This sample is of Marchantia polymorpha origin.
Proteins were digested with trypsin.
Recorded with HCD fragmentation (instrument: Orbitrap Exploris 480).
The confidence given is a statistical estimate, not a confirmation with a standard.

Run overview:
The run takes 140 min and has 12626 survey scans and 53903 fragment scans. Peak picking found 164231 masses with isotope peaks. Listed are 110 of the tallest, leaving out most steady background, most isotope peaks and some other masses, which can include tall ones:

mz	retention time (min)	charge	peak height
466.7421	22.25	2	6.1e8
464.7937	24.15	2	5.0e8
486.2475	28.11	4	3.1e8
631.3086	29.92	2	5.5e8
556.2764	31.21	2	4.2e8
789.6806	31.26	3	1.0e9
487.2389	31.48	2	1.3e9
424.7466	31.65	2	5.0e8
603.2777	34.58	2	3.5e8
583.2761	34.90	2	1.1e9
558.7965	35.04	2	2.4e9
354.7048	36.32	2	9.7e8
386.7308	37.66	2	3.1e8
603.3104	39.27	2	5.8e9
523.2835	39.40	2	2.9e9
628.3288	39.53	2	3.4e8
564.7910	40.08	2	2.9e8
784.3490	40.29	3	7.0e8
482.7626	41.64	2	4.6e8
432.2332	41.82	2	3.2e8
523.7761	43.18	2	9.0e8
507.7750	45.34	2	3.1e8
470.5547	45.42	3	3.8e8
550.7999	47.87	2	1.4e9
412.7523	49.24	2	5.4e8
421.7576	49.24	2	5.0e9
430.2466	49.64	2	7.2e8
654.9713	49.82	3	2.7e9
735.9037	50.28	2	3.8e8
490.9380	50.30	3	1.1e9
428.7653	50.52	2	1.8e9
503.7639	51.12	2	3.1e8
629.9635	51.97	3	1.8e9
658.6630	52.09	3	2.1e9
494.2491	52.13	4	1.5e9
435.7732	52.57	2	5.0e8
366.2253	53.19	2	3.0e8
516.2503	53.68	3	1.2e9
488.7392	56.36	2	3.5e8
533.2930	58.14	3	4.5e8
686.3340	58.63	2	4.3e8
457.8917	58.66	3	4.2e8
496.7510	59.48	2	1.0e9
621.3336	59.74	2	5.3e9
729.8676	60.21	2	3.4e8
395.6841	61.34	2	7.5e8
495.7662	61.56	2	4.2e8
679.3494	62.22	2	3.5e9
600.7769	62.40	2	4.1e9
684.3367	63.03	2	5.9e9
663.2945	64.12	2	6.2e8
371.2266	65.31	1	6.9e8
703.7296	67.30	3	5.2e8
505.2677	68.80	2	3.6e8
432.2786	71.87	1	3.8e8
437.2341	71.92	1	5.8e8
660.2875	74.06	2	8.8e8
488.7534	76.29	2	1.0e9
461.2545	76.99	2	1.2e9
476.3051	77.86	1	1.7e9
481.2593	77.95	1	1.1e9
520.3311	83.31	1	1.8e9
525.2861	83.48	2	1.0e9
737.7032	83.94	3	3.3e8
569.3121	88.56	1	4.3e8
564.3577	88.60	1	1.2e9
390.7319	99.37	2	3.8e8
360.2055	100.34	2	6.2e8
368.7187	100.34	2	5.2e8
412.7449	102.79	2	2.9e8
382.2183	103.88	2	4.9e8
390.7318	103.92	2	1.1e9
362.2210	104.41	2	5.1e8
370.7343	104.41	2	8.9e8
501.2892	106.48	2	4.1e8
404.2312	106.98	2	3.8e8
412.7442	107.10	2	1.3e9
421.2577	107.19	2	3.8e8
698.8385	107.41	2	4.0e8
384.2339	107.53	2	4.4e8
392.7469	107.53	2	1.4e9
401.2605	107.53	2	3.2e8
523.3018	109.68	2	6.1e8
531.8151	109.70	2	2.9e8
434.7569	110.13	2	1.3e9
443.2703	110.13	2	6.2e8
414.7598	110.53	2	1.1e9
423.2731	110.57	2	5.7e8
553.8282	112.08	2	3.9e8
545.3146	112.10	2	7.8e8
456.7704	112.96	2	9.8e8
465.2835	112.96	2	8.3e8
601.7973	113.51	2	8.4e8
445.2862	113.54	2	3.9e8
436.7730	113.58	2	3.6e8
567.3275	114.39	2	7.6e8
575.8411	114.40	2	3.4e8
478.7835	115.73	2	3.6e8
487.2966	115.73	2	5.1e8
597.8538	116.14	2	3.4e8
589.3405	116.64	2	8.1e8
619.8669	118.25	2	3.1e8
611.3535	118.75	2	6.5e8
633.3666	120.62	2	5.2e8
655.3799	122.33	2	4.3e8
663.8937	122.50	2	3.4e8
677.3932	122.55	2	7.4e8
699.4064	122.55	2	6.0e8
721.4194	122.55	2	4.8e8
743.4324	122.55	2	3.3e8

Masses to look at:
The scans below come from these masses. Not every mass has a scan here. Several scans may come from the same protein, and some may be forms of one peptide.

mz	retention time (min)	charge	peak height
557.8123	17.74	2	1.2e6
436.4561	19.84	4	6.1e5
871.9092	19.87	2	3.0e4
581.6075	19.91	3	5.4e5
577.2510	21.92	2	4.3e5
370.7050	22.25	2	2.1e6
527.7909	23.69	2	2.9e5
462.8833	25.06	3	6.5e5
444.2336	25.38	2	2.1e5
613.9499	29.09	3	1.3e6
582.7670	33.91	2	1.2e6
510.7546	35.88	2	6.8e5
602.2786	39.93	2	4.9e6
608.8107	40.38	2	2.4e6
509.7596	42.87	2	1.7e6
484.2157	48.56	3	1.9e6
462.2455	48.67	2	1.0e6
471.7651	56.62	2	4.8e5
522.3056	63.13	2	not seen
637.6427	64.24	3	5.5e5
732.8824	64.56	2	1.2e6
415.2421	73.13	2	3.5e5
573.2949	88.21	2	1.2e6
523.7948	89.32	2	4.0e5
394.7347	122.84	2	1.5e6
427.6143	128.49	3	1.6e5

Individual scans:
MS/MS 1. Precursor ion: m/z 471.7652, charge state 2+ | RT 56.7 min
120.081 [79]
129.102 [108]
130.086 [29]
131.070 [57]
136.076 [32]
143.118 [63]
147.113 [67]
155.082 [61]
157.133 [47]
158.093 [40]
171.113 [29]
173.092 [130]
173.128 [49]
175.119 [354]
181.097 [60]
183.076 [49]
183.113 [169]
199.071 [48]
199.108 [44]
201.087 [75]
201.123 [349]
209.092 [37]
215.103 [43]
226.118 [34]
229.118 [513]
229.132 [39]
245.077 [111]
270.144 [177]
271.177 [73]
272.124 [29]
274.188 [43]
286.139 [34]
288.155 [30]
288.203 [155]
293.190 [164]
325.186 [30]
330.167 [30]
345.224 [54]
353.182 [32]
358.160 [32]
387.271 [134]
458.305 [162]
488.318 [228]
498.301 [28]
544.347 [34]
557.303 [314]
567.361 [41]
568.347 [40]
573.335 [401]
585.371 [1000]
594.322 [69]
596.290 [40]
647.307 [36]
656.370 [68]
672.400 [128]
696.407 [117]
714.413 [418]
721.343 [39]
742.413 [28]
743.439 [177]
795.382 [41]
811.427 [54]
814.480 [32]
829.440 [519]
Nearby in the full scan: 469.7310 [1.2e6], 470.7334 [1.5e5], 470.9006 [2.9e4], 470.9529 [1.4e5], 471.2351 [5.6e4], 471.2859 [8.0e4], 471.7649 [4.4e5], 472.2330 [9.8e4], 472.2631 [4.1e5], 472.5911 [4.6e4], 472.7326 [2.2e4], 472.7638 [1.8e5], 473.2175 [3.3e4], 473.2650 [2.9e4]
What each peak is: 585.371 [y5], 829.440 [y7], 229.118 [b2], 714.413 [y6], 175.119 [y1], 201.123 [a2], 488.318 [y4], 293.190 [y5++], 288.203 [y2], 387.271 [y3], 696.407 [y6-H2O], 245.077 [internal DE], 271.177 [y2-NH3], 181.097 [internal PT-H2O], 811.427 [y7-H2O], 199.108 [internal PT], 567.361 [y5-H2O], 568.347 [y5-NH3], 158.093 [y1-NH3], 358.160 [b3], 330.167 [a3], 171.113 [internal PT-CO]
Plausible peptides: {"LDEPTVLR": 0.99}
Source protein: cysteine--tRNA ligase (AXG93_2015s1170, A0A176W2Y4)

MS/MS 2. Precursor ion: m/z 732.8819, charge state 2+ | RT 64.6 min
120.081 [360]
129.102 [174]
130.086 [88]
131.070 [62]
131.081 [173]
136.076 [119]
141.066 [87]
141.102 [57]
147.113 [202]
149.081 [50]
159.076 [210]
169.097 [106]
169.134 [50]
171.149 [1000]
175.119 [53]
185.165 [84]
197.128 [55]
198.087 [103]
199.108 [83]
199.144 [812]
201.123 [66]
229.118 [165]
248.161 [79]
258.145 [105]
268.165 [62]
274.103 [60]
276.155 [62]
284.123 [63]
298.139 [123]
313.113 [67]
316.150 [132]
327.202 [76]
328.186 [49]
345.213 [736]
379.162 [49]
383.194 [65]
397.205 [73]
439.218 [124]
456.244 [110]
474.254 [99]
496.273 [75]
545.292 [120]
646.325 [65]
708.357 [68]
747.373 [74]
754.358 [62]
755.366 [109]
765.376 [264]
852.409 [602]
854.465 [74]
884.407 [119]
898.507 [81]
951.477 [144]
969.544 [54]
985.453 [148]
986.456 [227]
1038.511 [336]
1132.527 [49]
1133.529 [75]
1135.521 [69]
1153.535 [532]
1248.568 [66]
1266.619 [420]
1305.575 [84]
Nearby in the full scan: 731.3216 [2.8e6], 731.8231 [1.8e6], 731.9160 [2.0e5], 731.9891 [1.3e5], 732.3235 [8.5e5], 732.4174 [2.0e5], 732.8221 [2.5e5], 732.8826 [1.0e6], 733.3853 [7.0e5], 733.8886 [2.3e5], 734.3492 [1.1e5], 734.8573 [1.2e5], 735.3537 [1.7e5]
What each peak is: 171.149 [a2], 199.144 [b2], 345.213 [y3], 852.409 [y8], 1153.535 [y11], 1266.619 [y12], 1038.511 [y10], 765.376 [y7], 147.113 [y1], 129.102 [y1-H2O], 229.118 [internal ID], 951.477 [y9], 316.150 [internal IDS], 298.139 [internal AEP], 545.292 [y5], 136.076 [imm. Y], 456.244 [y4-H2O], 474.254 [y4], 130.086 [y1-NH3], 199.108 [internal PT], 248.161 [y2], 327.202 [y3-H2O], 496.273 [b5-H2O], 747.373 [y7-H2O], 1135.521 [y11-H2O], 708.357 [y6], 201.123 [internal ID-CO], 383.194 [y7++], 379.162 [internal SGYA], 328.186 [y3-NH3]
Plausible peptides: {"VVIDSVSGYAEPTK": 0.99}
Source protein: ABC transporter domain-containing protein (AXG93_4022s1190, A0A176VZB6)

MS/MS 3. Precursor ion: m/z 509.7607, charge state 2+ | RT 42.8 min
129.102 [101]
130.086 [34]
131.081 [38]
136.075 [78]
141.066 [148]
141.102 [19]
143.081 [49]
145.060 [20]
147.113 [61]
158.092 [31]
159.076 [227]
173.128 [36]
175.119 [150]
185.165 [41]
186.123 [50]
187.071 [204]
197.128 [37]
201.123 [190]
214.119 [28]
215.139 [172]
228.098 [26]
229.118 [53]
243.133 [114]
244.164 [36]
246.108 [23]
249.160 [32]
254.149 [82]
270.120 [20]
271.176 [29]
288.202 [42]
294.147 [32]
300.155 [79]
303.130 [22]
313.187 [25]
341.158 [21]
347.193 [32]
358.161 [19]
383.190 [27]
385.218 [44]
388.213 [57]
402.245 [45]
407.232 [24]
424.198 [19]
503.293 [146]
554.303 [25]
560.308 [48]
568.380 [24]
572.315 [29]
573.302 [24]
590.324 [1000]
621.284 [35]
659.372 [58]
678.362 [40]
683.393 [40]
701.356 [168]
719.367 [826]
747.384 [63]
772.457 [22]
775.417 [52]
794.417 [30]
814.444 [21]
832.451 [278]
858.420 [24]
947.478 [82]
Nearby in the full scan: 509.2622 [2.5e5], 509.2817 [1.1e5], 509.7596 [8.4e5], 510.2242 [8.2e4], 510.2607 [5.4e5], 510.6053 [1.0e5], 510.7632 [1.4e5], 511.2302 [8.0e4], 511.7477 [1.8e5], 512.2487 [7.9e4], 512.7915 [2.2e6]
What each peak is: 590.324 [y5], 719.367 [y6], 832.451 [y7], 159.076 [a2], 187.071 [b2], 201.123 [internal DL-CO], 215.139 [internal LE-CO], 701.356 [y6-H2O], 175.119 [y1], 503.293 [y4], 243.133 [internal LE], 947.478 [y8], 300.155 [b3], 229.118 [internal DL], 402.245 [y3], 385.218 [y3-NH3], 288.202 [y2], 158.092 [y1-NH3], 271.176 [y2-NH3], 572.315 [y5-H2O], 573.302 [y5-NH3], 303.130 [internal STN], 814.444 [y7-H2O], 358.161 [internal DLE]
Plausible peptides: {"ADLESTNLR": 0.99}
Source protein: Zinc-ribbon domain-containing protein (Mp_1g20340, A0AAF6AS88)

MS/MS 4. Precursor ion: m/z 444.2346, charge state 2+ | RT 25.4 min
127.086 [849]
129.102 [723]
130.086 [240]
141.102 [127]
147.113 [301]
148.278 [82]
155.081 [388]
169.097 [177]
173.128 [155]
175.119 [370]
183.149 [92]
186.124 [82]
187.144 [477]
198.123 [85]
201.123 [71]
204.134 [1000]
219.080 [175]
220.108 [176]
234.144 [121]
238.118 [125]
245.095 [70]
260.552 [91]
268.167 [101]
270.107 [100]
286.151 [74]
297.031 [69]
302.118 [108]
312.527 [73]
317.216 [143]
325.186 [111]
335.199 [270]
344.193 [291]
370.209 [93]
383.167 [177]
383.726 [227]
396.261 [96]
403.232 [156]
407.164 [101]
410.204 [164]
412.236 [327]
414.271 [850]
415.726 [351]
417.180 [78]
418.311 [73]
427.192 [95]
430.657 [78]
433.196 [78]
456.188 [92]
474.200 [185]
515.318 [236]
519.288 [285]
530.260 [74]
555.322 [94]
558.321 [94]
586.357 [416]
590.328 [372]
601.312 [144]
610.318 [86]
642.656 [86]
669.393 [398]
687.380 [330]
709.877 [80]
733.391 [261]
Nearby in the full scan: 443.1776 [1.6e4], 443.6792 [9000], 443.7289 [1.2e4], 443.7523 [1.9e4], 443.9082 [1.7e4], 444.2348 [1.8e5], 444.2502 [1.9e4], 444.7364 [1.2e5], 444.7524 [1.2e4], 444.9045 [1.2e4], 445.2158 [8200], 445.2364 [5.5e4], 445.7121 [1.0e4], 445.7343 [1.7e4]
What each peak is: 204.134 [y2], 414.271 [y4], 127.086 [a2], 129.102 [y1-H2O], 586.357 [y6], 669.393 [y7-CH4SO], 155.081 [b2], 415.726 [y8++], 412.236 [prec-CH4SO++], 147.113 [y1], 733.391 [y7], 130.086 [y1-NH3], 515.318 [y5], 383.726 [y8-CH4SO++], 474.200 [b5], 219.080 [internal M(ox)A], 410.204 [b5-CH4SO], 317.216 [y3], 238.118 [b3-CH4SO], 302.118 [b3], 268.167 [internal PIG], 396.261 [y4-H2O], 456.188 [b5-H2O], 186.124 [y2-H2O], 417.180 [internal PM(ox)AT], 245.095 [internal PM(ox)]
Plausible peptides: {"GPM(ox)ATPIGK": 0.99}
Source protein: Isopropylmalate dehydrogenase-like domain-containing protein (AXG93_4689s1040, A0A176WKP7)

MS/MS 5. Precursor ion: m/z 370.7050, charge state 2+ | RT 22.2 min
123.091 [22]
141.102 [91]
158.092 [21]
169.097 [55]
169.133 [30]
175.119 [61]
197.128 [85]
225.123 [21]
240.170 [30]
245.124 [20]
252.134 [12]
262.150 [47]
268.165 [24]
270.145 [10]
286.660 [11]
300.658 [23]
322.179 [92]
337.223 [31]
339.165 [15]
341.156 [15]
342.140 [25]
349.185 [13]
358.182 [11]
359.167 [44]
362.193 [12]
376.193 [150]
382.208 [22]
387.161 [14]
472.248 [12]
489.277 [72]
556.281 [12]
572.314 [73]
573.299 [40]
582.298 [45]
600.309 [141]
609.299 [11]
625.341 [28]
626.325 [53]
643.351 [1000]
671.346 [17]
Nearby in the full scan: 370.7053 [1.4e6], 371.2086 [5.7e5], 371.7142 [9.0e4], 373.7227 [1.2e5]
What each peak is: 643.351 [y6], 322.179 [y6++], 141.102 [a2], 572.314 [y5], 175.119 [y1], 169.097 [b2], 626.325 [y6-NH3], 625.341 [y6-H2O], 158.092 [y1-NH3], 362.193 [prec-NH3++], 252.134 [b3-H2O], 286.660 [y5++], 270.145 [b3]
Plausible peptides: {"PATQAPR": 0.85, "other": 0.15}
Source protein: Zinc-ribbon domain-containing protein (Mp_1g20340, A0AAF6AS88)

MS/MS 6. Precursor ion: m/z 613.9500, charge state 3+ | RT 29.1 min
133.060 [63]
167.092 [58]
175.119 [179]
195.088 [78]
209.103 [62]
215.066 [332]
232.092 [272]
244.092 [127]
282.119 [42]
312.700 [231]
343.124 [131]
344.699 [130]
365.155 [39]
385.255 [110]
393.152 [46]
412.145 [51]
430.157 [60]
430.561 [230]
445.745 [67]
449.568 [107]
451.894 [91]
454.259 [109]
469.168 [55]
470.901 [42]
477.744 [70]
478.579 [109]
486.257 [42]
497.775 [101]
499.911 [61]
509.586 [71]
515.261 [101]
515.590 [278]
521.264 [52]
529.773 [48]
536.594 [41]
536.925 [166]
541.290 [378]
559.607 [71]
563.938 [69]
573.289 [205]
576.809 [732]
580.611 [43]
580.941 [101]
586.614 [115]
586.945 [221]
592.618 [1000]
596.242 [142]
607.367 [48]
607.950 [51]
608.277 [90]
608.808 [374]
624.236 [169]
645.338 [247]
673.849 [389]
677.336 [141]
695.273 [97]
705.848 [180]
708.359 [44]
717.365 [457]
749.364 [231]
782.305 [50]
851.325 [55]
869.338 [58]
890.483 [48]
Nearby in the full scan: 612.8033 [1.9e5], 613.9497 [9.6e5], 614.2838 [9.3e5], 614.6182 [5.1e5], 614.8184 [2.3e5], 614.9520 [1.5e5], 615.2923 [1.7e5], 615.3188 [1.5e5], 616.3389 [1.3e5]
What each peak is: 592.618 [prec-CH4SO+++], 576.809 [y11-CH4SO++], 717.365 [y14-CH4SO++], 673.849 [y13-CH4SO++], 541.290 [y10-CH4SO++], 608.808 [y11++], 215.066 [b2], 645.338 [y12-CH4SO++], 312.700 [y5-CH4SO++], 749.364 [y14++], 573.289 [y10++], 705.848 [y13++], 175.119 [y1], 624.236 [b6], 596.242 [a6], 677.336 [y12++], 343.124 [b3], 344.699 [y5++], 385.255 [y3], 454.259 [y8-CH4SO++], 497.775 [y9-CH4SO++], 580.941 [y16+++], 695.273 [b7], 608.277 [prec-NH3+++], 477.744 [y8-NH3++], 499.911 [y14+++], 430.157 [b4], 869.338 [b9], 469.168 [b5-H2O], 851.325 [b9-H2O], 521.264 [y9-NH3++], 412.145 [b4-H2O], 607.950 [prec-H2O+++], 782.305 [b8], 529.773 [y9++], 282.119 [internal SGH], 486.257 [y8++]
Plausible peptides: {"(ac)-GDQSGHASSPGEM(ox)RPLR": 0.99}
Source protein: ABC transporter domain-containing protein (AXG93_4022s1190, A0A176VZB6)

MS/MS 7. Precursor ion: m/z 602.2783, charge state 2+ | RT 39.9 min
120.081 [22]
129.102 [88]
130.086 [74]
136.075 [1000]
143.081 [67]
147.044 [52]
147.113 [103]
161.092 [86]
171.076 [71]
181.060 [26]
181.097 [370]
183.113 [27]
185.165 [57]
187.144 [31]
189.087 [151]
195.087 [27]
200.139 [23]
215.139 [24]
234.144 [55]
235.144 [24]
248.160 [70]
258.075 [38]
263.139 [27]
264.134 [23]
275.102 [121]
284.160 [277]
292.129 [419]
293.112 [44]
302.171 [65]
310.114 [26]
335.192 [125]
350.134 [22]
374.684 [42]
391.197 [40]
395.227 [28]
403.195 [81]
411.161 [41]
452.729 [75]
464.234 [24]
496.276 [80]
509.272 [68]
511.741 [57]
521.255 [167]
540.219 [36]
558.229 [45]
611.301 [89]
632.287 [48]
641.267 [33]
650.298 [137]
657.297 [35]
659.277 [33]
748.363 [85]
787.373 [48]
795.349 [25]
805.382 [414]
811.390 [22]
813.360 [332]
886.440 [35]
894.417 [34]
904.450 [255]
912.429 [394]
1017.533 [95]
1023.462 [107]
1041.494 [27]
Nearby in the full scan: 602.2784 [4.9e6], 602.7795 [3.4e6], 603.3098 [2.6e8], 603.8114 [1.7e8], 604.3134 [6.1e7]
What each peak is: 136.075 [imm. Y], 292.129 [b2], 912.429 [y8], 813.360 [y7], 521.255 [y5], 189.087 [internal TS], 650.298 [y6], 335.192 [y3], 275.102 [b2-NH3], 1023.462 [y9-NH3], 147.113 [y1], 129.102 [y1-H2O], 161.092 [internal TS-CO], 130.086 [y1-NH3], 171.076 [internal TS-H2O], 511.741 [y9-H2O++], 234.144 [y2], 632.287 [y6-H2O], 293.112 [internal YE], 391.197 [b3], 894.417 [y8-H2O], 263.139 [internal VY], 795.349 [y7-H2O], 235.144 [internal VY-CO], 464.234 [y4], 264.134 [a2], 350.134 [internal YEG]
Plausible peptides: {"YQVYEGETSK": 0.99}
Source protein: Tubby C-terminal domain-containing protein (AXG93_107s1010, A0A176WI07)

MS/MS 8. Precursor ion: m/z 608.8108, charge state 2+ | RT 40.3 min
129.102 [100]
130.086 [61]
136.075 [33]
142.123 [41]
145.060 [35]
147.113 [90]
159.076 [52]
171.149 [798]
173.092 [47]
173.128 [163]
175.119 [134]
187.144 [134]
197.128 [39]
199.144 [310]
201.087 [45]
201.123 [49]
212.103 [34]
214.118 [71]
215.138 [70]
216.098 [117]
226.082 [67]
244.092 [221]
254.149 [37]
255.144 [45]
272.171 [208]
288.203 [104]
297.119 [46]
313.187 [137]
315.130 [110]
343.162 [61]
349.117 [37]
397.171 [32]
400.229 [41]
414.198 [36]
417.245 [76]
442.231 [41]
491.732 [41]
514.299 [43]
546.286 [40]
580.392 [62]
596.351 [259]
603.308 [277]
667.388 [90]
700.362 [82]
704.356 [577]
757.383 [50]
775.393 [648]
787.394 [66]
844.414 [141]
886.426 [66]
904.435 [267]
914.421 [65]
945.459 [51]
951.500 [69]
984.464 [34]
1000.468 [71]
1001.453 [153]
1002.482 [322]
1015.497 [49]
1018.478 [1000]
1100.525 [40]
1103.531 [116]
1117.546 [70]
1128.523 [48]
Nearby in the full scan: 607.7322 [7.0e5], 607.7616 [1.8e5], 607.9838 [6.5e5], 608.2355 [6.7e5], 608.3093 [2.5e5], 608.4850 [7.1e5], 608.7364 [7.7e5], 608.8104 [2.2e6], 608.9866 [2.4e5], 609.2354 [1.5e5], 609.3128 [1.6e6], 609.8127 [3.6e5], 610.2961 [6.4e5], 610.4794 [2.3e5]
What each peak is: 1018.478 [y9], 171.149 [a2], 775.393 [y7], 704.356 [y6], 199.144 [b2], 603.308 [y5], 904.435 [y8], 244.092 [internal NE], 1001.453 [y9-NH3], 313.187 [b3], 175.119 [y1], 216.098 [internal NE-CO], 315.130 [internal NEA], 288.203 [y2], 417.245 [y3], 1000.468 [y9-H2O], 214.118 [internal VN], 1117.546 [y10], 226.082 [internal NE-H2O], 886.426 [y8-H2O], 343.162 [internal VNE], 159.076 [internal TG], 757.383 [y7-H2O], 173.092 [internal AT], 297.119 [internal NEA-H2O], 201.087 [internal EA], 442.231 [b4], 546.286 [y4], 1100.525 [y10-NH3], 414.198 [internal VNEA]
Plausible peptides: {"VVNEATGEELR": 0.99}
Source protein: Zinc-ribbon domain-containing protein (Mp_1g20340, A0AAF6AS88)

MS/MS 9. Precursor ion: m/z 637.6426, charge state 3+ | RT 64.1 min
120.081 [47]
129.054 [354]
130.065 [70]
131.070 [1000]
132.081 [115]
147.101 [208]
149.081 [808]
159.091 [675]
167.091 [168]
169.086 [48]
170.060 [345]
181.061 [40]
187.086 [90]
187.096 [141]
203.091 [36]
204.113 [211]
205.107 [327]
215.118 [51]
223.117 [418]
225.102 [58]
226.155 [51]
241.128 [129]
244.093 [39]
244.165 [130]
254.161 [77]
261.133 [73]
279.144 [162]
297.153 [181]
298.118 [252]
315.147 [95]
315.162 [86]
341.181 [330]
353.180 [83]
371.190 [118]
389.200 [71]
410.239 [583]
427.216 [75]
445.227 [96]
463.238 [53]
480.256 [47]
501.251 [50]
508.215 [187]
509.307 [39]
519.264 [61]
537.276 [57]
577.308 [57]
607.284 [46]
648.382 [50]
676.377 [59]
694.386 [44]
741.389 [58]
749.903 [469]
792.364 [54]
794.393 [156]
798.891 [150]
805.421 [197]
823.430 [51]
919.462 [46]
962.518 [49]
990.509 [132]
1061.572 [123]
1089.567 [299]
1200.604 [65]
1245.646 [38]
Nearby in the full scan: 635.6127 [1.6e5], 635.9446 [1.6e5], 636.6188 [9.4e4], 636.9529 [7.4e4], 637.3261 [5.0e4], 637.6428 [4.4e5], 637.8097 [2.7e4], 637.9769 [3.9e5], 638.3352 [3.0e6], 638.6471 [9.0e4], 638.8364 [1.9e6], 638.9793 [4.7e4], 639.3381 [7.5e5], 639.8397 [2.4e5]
What each peak is: 159.091 [imm. W], 410.239 [y4-H3PO4], 749.903 [y14-H3PO4++], 298.118 [b2-NH3], 508.215 [y4], 794.393 [b6], 798.891 [y14++], 990.509 [b8], 244.165 [y2], 315.147 [b2], 676.377 [internal PRPEPV], 577.308 [internal PRPEP], 792.364 [y7], 823.430 [y8-H3PO4], 226.155 [y2-H2O], 962.518 [a8], 480.256 [internal PRPE], 607.284 [y5], 694.386 [y7-H3PO4], 509.307 [y5-H3PO4], 1245.646 [y12-H3PO4]
Plausible peptides: {"WQPRPEPVENAVPS(ph)PK": 0.98}
Source protein: Zinc-ribbon domain-containing protein (Mp_1g20340, A0AAF6AS88)

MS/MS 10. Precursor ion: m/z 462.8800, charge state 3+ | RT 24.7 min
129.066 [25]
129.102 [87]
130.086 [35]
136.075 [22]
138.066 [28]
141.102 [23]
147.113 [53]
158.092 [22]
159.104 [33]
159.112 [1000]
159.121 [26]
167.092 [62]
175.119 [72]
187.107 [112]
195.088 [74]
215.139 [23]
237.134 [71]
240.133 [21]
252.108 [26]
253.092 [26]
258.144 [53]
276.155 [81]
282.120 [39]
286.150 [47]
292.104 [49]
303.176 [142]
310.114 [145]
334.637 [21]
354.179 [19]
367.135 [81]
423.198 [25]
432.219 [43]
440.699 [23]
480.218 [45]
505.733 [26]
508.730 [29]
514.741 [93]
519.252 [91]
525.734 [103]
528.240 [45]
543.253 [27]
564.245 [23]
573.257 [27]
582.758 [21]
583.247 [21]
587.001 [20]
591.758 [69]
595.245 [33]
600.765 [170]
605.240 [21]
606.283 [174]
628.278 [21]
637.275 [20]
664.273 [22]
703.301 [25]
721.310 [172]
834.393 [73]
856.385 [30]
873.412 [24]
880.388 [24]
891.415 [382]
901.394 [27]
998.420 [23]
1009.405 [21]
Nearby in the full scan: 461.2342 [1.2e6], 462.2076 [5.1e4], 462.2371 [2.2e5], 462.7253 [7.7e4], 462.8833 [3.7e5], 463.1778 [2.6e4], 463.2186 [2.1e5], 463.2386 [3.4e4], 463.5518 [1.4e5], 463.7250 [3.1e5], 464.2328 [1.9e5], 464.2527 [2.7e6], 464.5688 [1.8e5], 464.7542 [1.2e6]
What each peak is: 159.112 [a2], 891.415 [y8], 606.283 [y5], 721.310 [y6], 600.765 [y11++], 310.114 [internal N(deam)GH], 303.176 [y2], 187.107 [b2], 514.741 [y9++], 519.252 [y4], 367.135 [internal N(deam)GHG], 195.088 [internal GH], 834.393 [y7], 175.119 [y1], 591.758 [y11-H2O++], 167.092 [internal GH-CO], 286.150 [y2-NH3], 432.219 [y3], 543.253 [y10++], 505.733 [y9-H2O++], 252.108 [internal GHG], 423.198 [internal HGID], 703.301 [y6-H2O], 873.412 [y8-H2O], 158.092 [y1-NH3]
Plausible peptides: {"SVN(deam)GHGIDSSEQR": 0.90}
Source protein: ABC transporter domain-containing protein (AXG93_4022s1190, A0A176VZB6)

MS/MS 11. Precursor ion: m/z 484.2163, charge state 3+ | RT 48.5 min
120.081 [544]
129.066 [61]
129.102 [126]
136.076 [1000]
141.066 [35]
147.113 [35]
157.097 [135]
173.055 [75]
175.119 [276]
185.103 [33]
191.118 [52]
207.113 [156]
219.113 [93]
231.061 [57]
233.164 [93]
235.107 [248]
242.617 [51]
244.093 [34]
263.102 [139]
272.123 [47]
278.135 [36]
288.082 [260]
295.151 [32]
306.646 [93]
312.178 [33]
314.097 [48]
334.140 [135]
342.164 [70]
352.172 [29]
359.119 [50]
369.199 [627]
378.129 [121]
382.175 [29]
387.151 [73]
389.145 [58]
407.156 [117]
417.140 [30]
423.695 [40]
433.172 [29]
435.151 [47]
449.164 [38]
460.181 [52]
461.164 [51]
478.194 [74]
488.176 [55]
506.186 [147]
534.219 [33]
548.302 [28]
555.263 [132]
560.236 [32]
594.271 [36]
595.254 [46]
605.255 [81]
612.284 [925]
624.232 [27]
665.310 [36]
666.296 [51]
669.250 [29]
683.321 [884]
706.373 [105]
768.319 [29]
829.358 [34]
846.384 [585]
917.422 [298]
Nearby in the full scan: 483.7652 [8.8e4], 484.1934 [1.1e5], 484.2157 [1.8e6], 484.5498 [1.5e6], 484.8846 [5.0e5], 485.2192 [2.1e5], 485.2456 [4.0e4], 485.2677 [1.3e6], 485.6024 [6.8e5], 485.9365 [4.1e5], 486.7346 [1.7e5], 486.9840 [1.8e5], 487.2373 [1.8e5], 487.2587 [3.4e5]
What each peak is: 136.076 [imm. Y], 612.284 [y6], 683.321 [y7], 369.199 [y3], 846.384 [y8], 120.081 [imm. F], 917.422 [y9], 175.119 [y1], 288.082 [internal GDD], 235.107 [internal AY], 207.113 [internal AY-CO], 263.102 [internal DF], 157.097 [b2], 334.140 [internal DFA], 555.263 [y5], 129.102 [a2], 378.129 [internal DDF], 306.646 [y6++], 219.113 [internal FA], 605.255 [b6], 173.055 [internal GD], 387.151 [b4], 342.164 [y7++], 129.066 [internal AG], 231.061 [internal DD], 191.118 [internal FA-CO], 666.296 [y7-NH3], 242.617 [y4++], 435.151 [internal GDDF], 272.123 [b3], 595.254 [y6-NH3], 423.695 [y8++], 449.164 [internal DDFA], 665.310 [y7-H2O], 278.135 [y5++], 594.271 [y6-H2O], 829.358 [y8-NH3], 244.093 [internal GAD], 185.103 [y3++], 312.178 [y2], 534.219 [b5], 295.151 [y2-NH3], 382.175 [internal FAY], 768.319 [b7], 352.172 [y3-NH3]
Plausible peptides: {"VGDDFAYAGADGHR": 0.99}
Source protein: Zinc-ribbon domain-containing protein (Mp_1g20340, A0AAF6AS88)

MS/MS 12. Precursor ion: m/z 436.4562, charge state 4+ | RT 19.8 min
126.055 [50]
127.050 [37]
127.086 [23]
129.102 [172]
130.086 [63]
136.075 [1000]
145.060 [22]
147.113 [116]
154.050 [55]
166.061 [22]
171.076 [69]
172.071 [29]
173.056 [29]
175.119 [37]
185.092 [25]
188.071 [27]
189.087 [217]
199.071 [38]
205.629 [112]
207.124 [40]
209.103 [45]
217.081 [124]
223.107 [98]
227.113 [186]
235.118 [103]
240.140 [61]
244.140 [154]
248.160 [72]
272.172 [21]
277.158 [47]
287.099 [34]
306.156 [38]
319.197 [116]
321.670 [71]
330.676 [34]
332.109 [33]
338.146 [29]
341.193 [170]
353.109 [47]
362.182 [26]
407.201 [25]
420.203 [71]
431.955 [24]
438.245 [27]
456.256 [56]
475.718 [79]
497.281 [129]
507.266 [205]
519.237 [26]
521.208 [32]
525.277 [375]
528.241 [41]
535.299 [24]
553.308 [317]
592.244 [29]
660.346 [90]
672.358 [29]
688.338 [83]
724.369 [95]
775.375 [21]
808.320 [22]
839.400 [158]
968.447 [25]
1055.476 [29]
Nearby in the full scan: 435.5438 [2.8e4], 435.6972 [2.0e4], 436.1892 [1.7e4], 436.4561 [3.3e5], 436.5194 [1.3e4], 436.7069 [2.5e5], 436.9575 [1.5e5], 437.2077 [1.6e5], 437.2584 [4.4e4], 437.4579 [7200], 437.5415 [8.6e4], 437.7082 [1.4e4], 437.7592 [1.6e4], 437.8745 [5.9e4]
What each peak is: 136.075 [imm. Y], 525.277 [b5], 553.308 [y5], 189.087 [internal SE-CO], 507.266 [b5-H2O], 227.113 [b2-NH3], 129.102 [y1-H2O], 341.193 [b3], 839.400 [y8], 244.140 [b2], 497.281 [a5], 217.081 [internal SE], 147.113 [y1], 319.197 [y3], 235.118 [internal PH], 724.369 [y7], 660.346 [a6], 688.338 [b6], 475.718 [y9-H2O++], 248.160 [y2], 420.203 [y8++], 130.086 [y1-NH3], 456.256 [y4], 277.158 [y5++], 209.103 [internal HA], 528.241 [y10++], 207.124 [internal PH-CO], 306.156 [internal PHA], 199.071 [internal SE-H2O], 287.099 [internal DGN], 332.109 [internal SED], 173.056 [internal DG], 172.071 [internal GN], 1055.476 [y10], 438.245 [b4], 519.237 [y10-H2O++], 185.092 [internal PS], 407.201 [internal PHAT], 968.447 [y9], 431.955 [prec-H2O++++], 535.299 [y5-H2O], 145.060 [internal DG-CO], 775.375 [b7]
Plausible peptides: {"SRPPSYSEDGNPHATK": 0.99}
Source protein: Zinc-ribbon domain-containing protein (Mp_1g20340, A0AAF6AS88)

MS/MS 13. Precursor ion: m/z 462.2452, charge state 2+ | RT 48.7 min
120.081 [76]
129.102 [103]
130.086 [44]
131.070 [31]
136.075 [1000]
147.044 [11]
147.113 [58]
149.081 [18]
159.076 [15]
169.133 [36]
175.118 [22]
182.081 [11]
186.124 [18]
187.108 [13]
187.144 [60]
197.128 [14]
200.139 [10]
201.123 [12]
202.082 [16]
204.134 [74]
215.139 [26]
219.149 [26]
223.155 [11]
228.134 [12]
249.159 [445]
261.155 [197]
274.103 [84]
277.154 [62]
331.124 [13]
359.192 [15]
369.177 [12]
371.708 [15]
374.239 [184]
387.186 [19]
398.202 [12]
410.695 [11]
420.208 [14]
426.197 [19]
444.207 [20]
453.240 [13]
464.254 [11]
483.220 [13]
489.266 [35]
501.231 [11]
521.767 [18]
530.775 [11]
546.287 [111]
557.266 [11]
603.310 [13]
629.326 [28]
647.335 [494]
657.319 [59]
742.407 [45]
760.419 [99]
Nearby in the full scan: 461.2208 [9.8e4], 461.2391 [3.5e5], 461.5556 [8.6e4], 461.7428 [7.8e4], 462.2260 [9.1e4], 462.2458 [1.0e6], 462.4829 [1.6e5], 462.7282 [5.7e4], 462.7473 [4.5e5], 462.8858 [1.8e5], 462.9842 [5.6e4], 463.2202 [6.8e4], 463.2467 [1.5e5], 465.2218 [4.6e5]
What each peak is: 136.075 [imm. Y], 647.335 [y7], 249.159 [a2], 261.155 [y3], 374.239 [y4], 546.287 [y6], 129.102 [y1-H2O], 760.419 [y8], 274.103 [internal TGD], 204.134 [y2], 277.154 [b2], 187.144 [internal LT-CO], 147.113 [y1], 742.407 [y8-H2O], 130.086 [y1-NH3], 489.266 [y5], 629.326 [y7-H2O], 215.139 [internal LT], 387.186 [internal LTGD], 186.124 [y2-H2O], 159.076 [internal TG], 371.708 [y8-H2O++], 197.128 [internal LT-H2O], 187.108 [y2-NH3], 453.240 [prec-H2O++], 228.134 [internal LGG]
Plausible peptides: {"YLTGDLGGK": 0.99}
Source protein: Isopropylmalate dehydrogenase-like domain-containing protein (AXG93_4689s1040, A0A176WKP7)

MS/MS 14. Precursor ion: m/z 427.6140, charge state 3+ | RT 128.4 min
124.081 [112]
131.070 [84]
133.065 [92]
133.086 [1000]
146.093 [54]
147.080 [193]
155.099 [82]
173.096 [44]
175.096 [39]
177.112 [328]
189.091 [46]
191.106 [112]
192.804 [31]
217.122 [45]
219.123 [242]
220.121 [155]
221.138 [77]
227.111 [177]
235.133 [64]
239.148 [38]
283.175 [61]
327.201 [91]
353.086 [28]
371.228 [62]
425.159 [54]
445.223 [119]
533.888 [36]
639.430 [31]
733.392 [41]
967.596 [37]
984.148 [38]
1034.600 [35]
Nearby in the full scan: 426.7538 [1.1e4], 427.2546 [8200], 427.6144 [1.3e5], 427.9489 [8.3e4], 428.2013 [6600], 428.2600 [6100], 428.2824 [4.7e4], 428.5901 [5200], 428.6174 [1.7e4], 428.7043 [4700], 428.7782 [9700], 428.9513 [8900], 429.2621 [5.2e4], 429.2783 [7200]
What each peak is: no ion series assigned
Plausible peptides: no reliable match

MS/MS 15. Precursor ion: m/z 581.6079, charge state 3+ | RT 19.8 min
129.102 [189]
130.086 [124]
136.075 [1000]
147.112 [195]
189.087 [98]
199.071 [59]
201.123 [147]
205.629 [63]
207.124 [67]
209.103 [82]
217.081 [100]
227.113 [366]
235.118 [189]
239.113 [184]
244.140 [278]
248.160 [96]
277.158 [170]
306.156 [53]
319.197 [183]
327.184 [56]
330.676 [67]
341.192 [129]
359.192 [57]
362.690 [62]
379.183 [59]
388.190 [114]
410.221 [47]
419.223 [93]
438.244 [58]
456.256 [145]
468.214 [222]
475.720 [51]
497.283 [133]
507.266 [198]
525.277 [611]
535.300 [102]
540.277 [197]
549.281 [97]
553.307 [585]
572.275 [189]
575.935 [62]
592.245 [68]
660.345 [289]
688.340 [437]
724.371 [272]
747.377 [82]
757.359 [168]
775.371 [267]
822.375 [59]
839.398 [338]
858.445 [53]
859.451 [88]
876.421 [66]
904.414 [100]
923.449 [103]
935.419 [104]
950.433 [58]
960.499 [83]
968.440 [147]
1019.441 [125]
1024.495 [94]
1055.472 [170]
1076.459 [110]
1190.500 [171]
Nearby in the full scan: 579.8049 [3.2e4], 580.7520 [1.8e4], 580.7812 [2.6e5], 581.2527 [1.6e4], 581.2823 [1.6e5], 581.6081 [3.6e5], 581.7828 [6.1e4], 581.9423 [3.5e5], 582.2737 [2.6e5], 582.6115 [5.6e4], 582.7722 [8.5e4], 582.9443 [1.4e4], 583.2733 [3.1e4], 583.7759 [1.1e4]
The same neutral mass as scan 12, at another charge and at about the same time. The peaks in common include that scan's y3, y4, y5, y5++, y7, y8, y9 and y10.
What each peak is: 136.075 [imm. Y], 525.277 [b5], 553.307 [y5], 688.340 [b6], 227.113 [b2-NH3], 839.398 [y8], 660.345 [a6], 244.140 [b2], 724.371 [y7], 775.371 [b7], 468.214 [y13+++], 507.266 [b5-H2O], 147.112 [y1], 129.102 [y1-H2O], 235.118 [internal PH], 319.197 [y3], 1190.500 [b11], 277.158 [y5++], 1055.472 [y10], 757.359 [b7-H2O], 968.440 [y9], 456.256 [y4], 497.283 [a5], 341.192 [b3], 1019.441 [b9], 130.086 [y1-NH3], 388.190 [b7++], 1076.459 [b10], 535.300 [y5-H2O], 904.414 [b8], 217.081 [internal SE], 189.087 [internal SE-CO], 248.160 [y2], 747.377 [a7], 209.103 [internal HA], 207.124 [internal PH-CO], 876.421 [a8], 575.935 [prec-NH3+++], 362.690 [y7++], 822.375 [y8-NH3], 379.183 [b7-H2O++], 199.071 [internal SE-H2O], 438.244 [b4], 950.433 [y9-H2O], 306.156 [internal PHA], 475.720 [y9-H2O++]
Plausible peptides: {"SRPPSYSEDGNPHATK": 0.99}
Source protein: Zinc-ribbon domain-containing protein (Mp_1g20340, A0AAF6AS88)

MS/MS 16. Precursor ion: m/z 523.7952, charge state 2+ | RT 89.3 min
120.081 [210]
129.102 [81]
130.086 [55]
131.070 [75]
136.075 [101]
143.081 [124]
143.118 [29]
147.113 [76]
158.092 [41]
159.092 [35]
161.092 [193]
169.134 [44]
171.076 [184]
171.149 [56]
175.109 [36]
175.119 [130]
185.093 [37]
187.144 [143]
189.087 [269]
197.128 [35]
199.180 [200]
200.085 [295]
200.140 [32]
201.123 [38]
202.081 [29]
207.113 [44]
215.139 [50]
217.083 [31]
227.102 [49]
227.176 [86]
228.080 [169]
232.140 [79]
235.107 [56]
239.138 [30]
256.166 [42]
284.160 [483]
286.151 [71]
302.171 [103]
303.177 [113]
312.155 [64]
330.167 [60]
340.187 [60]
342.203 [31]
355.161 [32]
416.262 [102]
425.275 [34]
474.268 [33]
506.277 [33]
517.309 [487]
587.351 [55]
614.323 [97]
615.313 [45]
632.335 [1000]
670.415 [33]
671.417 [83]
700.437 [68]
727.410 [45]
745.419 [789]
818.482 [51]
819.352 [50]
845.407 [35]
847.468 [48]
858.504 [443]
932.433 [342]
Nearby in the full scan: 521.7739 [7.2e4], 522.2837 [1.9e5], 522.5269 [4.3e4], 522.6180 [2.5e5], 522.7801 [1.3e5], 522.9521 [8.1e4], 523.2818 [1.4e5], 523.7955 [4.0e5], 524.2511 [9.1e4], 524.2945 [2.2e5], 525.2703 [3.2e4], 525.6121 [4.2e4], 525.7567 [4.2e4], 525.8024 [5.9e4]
What each peak is: 632.335 [y6], 745.419 [y7], 517.309 [y5], 284.160 [b3-H2O], 858.504 [y8], 189.087 [b2], 199.180 [internal LL-CO], 161.092 [a2], 171.076 [b2-H2O], 187.144 [internal TL-CO], 175.119 [y1], 303.177 [y3], 302.171 [b3], 416.262 [y4], 614.323 [y6-H2O], 227.176 [internal LL], 232.140 [y2], 286.151 [y3-NH3], 312.155 [internal LDT-H2O], 330.167 [internal LDT], 215.139 [internal TL], 727.410 [y7-H2O], 615.313 [y6-NH3], 158.092 [y1-NH3], 197.128 [internal TL-H2O], 217.083 [internal DT], 342.203 [internal LLD]
Plausible peptides: {"STLLDTLAGR": 0.75, "TSLLDTLAGR": 0.15}
Another sequence also explains some of the peaks.

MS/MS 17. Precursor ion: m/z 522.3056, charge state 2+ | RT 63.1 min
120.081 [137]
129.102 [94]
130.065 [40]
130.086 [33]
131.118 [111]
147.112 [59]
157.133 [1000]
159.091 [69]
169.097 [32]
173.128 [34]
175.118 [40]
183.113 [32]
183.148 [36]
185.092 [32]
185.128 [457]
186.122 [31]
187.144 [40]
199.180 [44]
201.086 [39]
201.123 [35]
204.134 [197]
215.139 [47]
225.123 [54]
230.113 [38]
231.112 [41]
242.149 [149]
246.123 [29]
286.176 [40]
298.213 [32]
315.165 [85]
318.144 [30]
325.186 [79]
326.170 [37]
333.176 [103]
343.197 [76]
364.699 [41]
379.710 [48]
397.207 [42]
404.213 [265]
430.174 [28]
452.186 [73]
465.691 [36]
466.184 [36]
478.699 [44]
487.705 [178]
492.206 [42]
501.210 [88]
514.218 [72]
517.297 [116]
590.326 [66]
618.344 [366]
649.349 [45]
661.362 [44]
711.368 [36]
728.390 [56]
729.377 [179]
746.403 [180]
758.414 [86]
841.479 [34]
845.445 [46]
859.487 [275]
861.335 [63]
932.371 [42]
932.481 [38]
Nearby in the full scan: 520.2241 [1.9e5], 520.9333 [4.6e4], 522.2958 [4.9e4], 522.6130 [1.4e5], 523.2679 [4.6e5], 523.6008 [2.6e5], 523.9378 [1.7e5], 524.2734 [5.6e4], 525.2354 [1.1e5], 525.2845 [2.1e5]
What each peak is: 157.133 [a2], 185.128 [b2], 618.344 [y6], 859.487 [y8], 404.213 [y4], 204.134 [y2], 746.403 [y7], 729.377 [y7-NH3], 242.149 [internal LQ], 517.297 [y5], 333.176 [y3], 129.102 [y1-H2O], 315.165 [y3-H2O], 325.186 [internal LQT-H2O], 343.197 [internal LQT], 147.112 [y1], 728.390 [y7-H2O], 215.139 [internal TI], 364.699 [y7-H2O++], 286.176 [internal TIA], 187.144 [internal TI-CO], 201.086 [internal AE], 230.113 [internal QT], 841.479 [y8-H2O], 130.086 [y1-NH3], 298.213 [b3], 186.122 [y2-H2O]
Plausible peptides: {"AILQTIAEGK": 0.99}
Source protein: Isopropylmalate dehydrogenase-like domain-containing protein (AXG93_4689s1040, A0A176WKP7)

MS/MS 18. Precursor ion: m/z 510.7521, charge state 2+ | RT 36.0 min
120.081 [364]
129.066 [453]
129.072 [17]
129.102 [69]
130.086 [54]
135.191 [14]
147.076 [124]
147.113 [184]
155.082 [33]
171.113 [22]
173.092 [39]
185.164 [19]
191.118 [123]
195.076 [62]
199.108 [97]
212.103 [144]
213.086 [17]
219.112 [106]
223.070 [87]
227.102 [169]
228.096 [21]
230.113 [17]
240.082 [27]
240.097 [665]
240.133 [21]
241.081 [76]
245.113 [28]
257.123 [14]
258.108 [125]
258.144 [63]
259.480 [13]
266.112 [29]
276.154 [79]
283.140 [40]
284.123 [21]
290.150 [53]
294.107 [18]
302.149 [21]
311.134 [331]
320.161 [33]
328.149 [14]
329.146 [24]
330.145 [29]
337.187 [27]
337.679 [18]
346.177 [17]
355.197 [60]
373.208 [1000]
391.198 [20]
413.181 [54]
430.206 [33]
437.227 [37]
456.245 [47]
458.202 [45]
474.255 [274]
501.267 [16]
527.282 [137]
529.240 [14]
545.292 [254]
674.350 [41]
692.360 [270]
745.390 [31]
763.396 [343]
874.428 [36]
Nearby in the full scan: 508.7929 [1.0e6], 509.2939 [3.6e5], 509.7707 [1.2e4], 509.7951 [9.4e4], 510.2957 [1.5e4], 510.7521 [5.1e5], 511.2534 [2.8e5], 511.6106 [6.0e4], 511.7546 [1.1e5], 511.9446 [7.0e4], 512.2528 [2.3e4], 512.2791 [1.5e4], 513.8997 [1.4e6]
What each peak is: 373.208 [y3], 240.097 [b2-H2O], 120.081 [imm. F], 763.396 [y7], 311.134 [b3-H2O], 474.255 [y4], 692.360 [y6], 545.292 [y5], 147.113 [y1], 227.102 [internal PE], 527.282 [y5-H2O], 258.108 [b2], 191.118 [internal AF-CO], 219.112 [internal AF], 199.108 [internal TP], 276.154 [y2], 241.081 [b2-NH3], 129.102 [y1-H2O], 258.144 [y2-H2O], 355.197 [y3-H2O], 130.086 [y1-NH3], 290.150 [internal AFA], 456.245 [y4-H2O], 458.202 [b4-H2O], 674.350 [y6-H2O], 173.092 [internal AT], 437.227 [y8-H2O++], 874.428 [y8-NH3], 320.161 [internal FAT], 155.082 [internal AT-H2O], 745.390 [y7-H2O], 329.146 [b3], 171.113 [internal TP-CO], 302.149 [internal FAT-H2O], 391.198 [internal AFAT], 337.679 [y6-H2O++], 230.113 [a2], 529.240 [b5-H2O], 328.149 [internal TPE]
Plausible peptides: {"EQAFATPEK": 0.99}
Source protein: Conserved oligomeric Golgi complex subunit 3 (AXG93_4022s1100, A0A176VZ63)

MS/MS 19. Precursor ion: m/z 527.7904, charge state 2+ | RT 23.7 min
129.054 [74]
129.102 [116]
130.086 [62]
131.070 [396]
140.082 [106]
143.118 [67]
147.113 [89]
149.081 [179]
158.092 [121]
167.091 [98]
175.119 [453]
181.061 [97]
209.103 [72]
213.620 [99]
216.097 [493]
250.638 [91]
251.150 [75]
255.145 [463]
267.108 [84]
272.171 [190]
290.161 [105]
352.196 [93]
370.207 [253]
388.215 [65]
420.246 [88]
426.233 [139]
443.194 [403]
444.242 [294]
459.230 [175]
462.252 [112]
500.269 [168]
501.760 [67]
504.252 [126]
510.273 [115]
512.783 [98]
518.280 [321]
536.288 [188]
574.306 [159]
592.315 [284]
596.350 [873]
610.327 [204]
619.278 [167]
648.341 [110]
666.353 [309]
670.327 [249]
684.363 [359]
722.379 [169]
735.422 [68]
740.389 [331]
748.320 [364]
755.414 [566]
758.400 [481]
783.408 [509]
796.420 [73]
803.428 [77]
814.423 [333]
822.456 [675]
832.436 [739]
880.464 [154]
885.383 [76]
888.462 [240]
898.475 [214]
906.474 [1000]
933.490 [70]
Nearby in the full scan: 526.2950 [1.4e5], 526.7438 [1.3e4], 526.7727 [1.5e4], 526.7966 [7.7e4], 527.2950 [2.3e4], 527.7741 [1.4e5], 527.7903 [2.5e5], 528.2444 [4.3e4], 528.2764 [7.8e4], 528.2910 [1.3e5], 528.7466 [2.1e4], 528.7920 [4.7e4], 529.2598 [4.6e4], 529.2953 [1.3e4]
What each peak is: 596.350 [y5], 822.456 [y7-NH3], 755.414 [a7], 783.408 [b7], 216.097 [b2], 255.145 [y2-NH3], 175.119 [y1], 670.327 [b6], 272.171 [y2], 459.230 [b4], 880.464 [b8], 158.092 [y1-NH3], 420.246 [y7++], 735.422 [y6-NH3]
Plausible peptides: {"SQSRPNLPR": 0.95}
Source protein: Zinc-ribbon domain-containing protein (Mp_1g20340, A0AAF6AS88)

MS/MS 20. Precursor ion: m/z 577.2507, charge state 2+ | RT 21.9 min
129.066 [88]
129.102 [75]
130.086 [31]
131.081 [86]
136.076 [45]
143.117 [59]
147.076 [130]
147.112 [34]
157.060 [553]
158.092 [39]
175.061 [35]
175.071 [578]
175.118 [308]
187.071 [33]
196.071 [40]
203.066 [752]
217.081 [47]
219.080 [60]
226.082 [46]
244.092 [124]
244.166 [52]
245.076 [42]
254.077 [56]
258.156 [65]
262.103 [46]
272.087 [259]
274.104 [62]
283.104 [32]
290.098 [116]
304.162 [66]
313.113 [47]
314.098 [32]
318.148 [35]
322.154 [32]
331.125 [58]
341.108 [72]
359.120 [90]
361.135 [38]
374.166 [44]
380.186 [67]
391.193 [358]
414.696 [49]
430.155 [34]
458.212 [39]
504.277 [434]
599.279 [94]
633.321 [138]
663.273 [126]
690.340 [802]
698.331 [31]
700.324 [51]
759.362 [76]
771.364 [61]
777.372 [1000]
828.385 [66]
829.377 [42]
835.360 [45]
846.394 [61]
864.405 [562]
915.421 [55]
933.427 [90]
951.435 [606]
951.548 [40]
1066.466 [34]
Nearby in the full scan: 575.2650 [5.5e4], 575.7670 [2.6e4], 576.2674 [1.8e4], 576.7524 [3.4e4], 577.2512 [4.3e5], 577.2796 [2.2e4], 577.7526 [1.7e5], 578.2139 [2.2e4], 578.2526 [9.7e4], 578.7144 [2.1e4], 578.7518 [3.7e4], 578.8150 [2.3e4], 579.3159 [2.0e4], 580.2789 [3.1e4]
What each peak is: 777.372 [y7], 690.340 [y6], 203.066 [b2], 951.435 [y9], 175.071 [a2], 864.405 [y8], 504.277 [y4], 391.193 [y3], 175.118 [y1], 272.087 [b3-H2O], 633.321 [y5], 290.098 [b3], 933.427 [y9-H2O], 359.120 [b4-H2O], 759.362 [y7-H2O], 380.186 [y7-H2O++], 304.162 [y2], 274.104 [internal SGE], 846.394 [y8-H2O], 217.081 [internal SE], 262.103 [a3], 374.166 [y3-NH3], 158.092 [y1-NH3], 361.135 [internal SSGE], 1066.466 [y10], 187.071 [internal GE]
Plausible peptides: {"SDSSSGEISER": 0.99}
Source protein: Zinc-ribbon domain-containing protein (Mp_1g20340, A0AAF6AS88)

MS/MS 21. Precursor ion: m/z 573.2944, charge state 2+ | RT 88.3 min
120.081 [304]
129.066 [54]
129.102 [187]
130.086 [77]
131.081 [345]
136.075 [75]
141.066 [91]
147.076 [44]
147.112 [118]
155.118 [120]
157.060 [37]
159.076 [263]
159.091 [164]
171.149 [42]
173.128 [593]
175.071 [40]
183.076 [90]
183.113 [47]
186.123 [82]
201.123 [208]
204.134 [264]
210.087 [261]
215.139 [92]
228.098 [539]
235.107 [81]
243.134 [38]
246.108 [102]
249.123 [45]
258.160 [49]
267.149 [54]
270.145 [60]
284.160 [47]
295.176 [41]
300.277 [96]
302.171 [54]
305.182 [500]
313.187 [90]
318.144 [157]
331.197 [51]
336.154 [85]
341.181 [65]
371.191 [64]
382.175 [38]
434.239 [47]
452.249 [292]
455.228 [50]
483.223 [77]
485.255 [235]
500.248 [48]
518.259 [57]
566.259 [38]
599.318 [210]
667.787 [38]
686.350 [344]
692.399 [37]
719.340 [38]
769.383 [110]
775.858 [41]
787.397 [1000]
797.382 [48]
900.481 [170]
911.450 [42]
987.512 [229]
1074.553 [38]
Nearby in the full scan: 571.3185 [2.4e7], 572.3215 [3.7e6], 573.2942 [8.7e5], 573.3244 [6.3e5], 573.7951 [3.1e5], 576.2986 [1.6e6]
What each peak is: 787.397 [y7], 173.128 [internal SI-CO], 228.098 [b3-H2O], 305.182 [y3], 131.081 [a2], 686.350 [y6], 120.081 [imm. F], 452.249 [y4], 204.134 [y2], 159.076 [b2], 485.255 [y9-H2O++], 987.512 [y9], 599.318 [y5], 201.123 [internal SI], 129.102 [y1-H2O], 900.481 [y8], 318.144 [internal TSF-H2O], 147.112 [y1], 769.383 [y7-H2O], 246.108 [b3], 215.139 [internal IT], 141.066 [b2-H2O], 336.154 [internal TSF], 186.123 [y2-H2O], 235.107 [internal SF], 483.223 [internal TSFF], 130.086 [y1-NH3], 341.181 [b4-H2O], 302.171 [internal SIT], 434.239 [y4-H2O], 183.113 [internal SI-H2O], 284.160 [internal SIT-H2O], 249.123 [internal FT], 147.076 [internal SS-CO], 175.071 [internal SS], 382.175 [internal SFF], 1074.553 [y10], 157.060 [internal SS-H2O]
Plausible peptides: {"ASSITSFFTGK": 0.99}
Source protein: Tubby C-terminal domain-containing protein (AXG93_107s1010, A0A176WI07)

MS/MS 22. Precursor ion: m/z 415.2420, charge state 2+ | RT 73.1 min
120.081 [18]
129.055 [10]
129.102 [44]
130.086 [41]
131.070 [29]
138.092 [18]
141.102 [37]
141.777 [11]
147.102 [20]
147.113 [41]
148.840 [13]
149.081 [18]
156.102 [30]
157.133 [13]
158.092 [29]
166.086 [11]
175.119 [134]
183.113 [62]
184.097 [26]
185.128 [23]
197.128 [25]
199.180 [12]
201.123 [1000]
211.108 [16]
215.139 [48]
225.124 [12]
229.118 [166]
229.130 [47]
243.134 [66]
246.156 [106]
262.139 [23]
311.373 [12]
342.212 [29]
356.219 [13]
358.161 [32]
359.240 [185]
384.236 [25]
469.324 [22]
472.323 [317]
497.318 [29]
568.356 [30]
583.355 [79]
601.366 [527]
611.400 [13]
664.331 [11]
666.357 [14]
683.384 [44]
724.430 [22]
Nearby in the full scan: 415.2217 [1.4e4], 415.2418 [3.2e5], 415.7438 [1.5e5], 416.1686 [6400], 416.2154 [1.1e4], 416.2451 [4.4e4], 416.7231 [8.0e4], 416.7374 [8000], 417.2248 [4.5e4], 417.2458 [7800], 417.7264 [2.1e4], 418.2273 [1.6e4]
What each peak is: 201.123 [a2], 601.366 [y5], 472.323 [y4], 359.240 [y3], 229.118 [b2], 175.119 [y1], 246.156 [y2], 583.355 [y5-H2O], 243.134 [internal LE], 215.139 [internal LE-CO], 229.130 [y2-NH3], 358.161 [b3], 158.092 [y1-NH3], 342.212 [y3-NH3], 185.128 [internal LA], 211.108 [b2-H2O], 157.133 [internal LA-CO], 356.219 [internal LEI], 225.124 [internal LE-H2O]
Plausible peptides: {"DLEILAR": 0.95}
Source protein: Zinc-ribbon domain-containing protein (Mp_1g20340, A0AAF6AS88)

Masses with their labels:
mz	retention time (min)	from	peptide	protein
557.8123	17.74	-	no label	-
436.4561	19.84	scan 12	SRPPSYSEDGNPHATK	Zinc-ribbon domain-containing protein (A0AAF6AS88)
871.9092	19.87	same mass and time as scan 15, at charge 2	SRPPSYSEDGNPHATK	Zinc-ribbon domain-containing protein (A0AAF6AS88)
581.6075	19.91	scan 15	SRPPSYSEDGNPHATK	Zinc-ribbon domain-containing protein (A0AAF6AS88)
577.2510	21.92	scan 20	SDSSSGEISER	Zinc-ribbon domain-containing protein (A0AAF6AS88)
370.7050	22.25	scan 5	PATQAPR	Zinc-ribbon domain-containing protein (A0AAF6AS88)
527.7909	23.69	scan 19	SQSRPNLPR	Zinc-ribbon domain-containing protein (A0AAF6AS88)
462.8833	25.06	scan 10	SVN(deam)GHGIDSSEQR	ABC transporter domain-containing protein (A0A176VZB6)
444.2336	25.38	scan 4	GPM(ox)ATPIGK	Isopropylmalate dehydrogenase-like domain-containing protein (A0A176WKP7)
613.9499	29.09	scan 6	(ac)-GDQSGHASSPGEM(ox)RPLR	ABC transporter domain-containing protein (A0A176VZB6)
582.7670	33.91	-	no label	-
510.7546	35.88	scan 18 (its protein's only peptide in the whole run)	EQAFATPEK	Conserved oligomeric Golgi complex subunit 3 (A0A176VZ63) (rests on one peptide)
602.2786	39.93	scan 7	YQVYEGETSK	Tubby C-terminal domain-containing protein (A0A176WI07)
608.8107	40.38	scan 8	VVNEATGEELR	Zinc-ribbon domain-containing protein (A0AAF6AS88)
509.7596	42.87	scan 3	ADLESTNLR	Zinc-ribbon domain-containing protein (A0AAF6AS88)
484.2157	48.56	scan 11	VGDDFAYAGADGHR	Zinc-ribbon domain-containing protein (A0AAF6AS88)
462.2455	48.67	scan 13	YLTGDLGGK	Isopropylmalate dehydrogenase-like domain-containing protein (A0A176WKP7)
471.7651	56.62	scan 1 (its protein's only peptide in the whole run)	LDEPTVLR	cysteine--tRNA ligase (A0A176W2Y4) (rests on one peptide)
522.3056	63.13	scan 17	AILQTIAEGK	Isopropylmalate dehydrogenase-like domain-containing protein (A0A176WKP7)
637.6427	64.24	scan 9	WQPRPEPVENAVPS(ph)PK	Zinc-ribbon domain-containing protein (A0AAF6AS88)
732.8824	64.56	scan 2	VVIDSVSGYAEPTK	ABC transporter domain-containing protein (A0A176VZB6)
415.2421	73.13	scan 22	DLEILAR	Zinc-ribbon domain-containing protein (A0AAF6AS88)
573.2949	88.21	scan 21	ASSITSFFTGK	Tubby C-terminal domain-containing protein (A0A176WI07)
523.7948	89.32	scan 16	STLLDTLAGR (uncertain)	-
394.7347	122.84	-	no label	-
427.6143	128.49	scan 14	no label	-

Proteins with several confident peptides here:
- Scans 2, 6 and 10: 3 peptides of ABC transporter domain-containing protein (AXG93_4022s1190, A0A176VZB6). These scans cover residues 2-18, 95-108 and 714-726 of its 736 residues.
- Scans 3, 5, 8, 9, 11, 12, 15, 19, 20 and 22: 9 peptides of Zinc-ribbon domain-containing protein (Mp_1g20340, A0AAF6AS88). These scans cover residues 63-71, 85-109, 246-252, 370-385, 509-533, 1145-1151 and 1170-1180 of its 1201 residues.
- Scans 4, 13 and 17: 3 peptides of Isopropylmalate dehydrogenase-like domain-containing protein (AXG93_4689s1040, A0A176WKP7). These scans cover residues 128-136 and 361-379 of its 396 residues.
- Scans 7 and 21: 2 peptides of Tubby C-terminal domain-containing protein (AXG93_107s1010, A0A176WI07). These scans cover residues 213-222 and 279-289 of its 334 residues.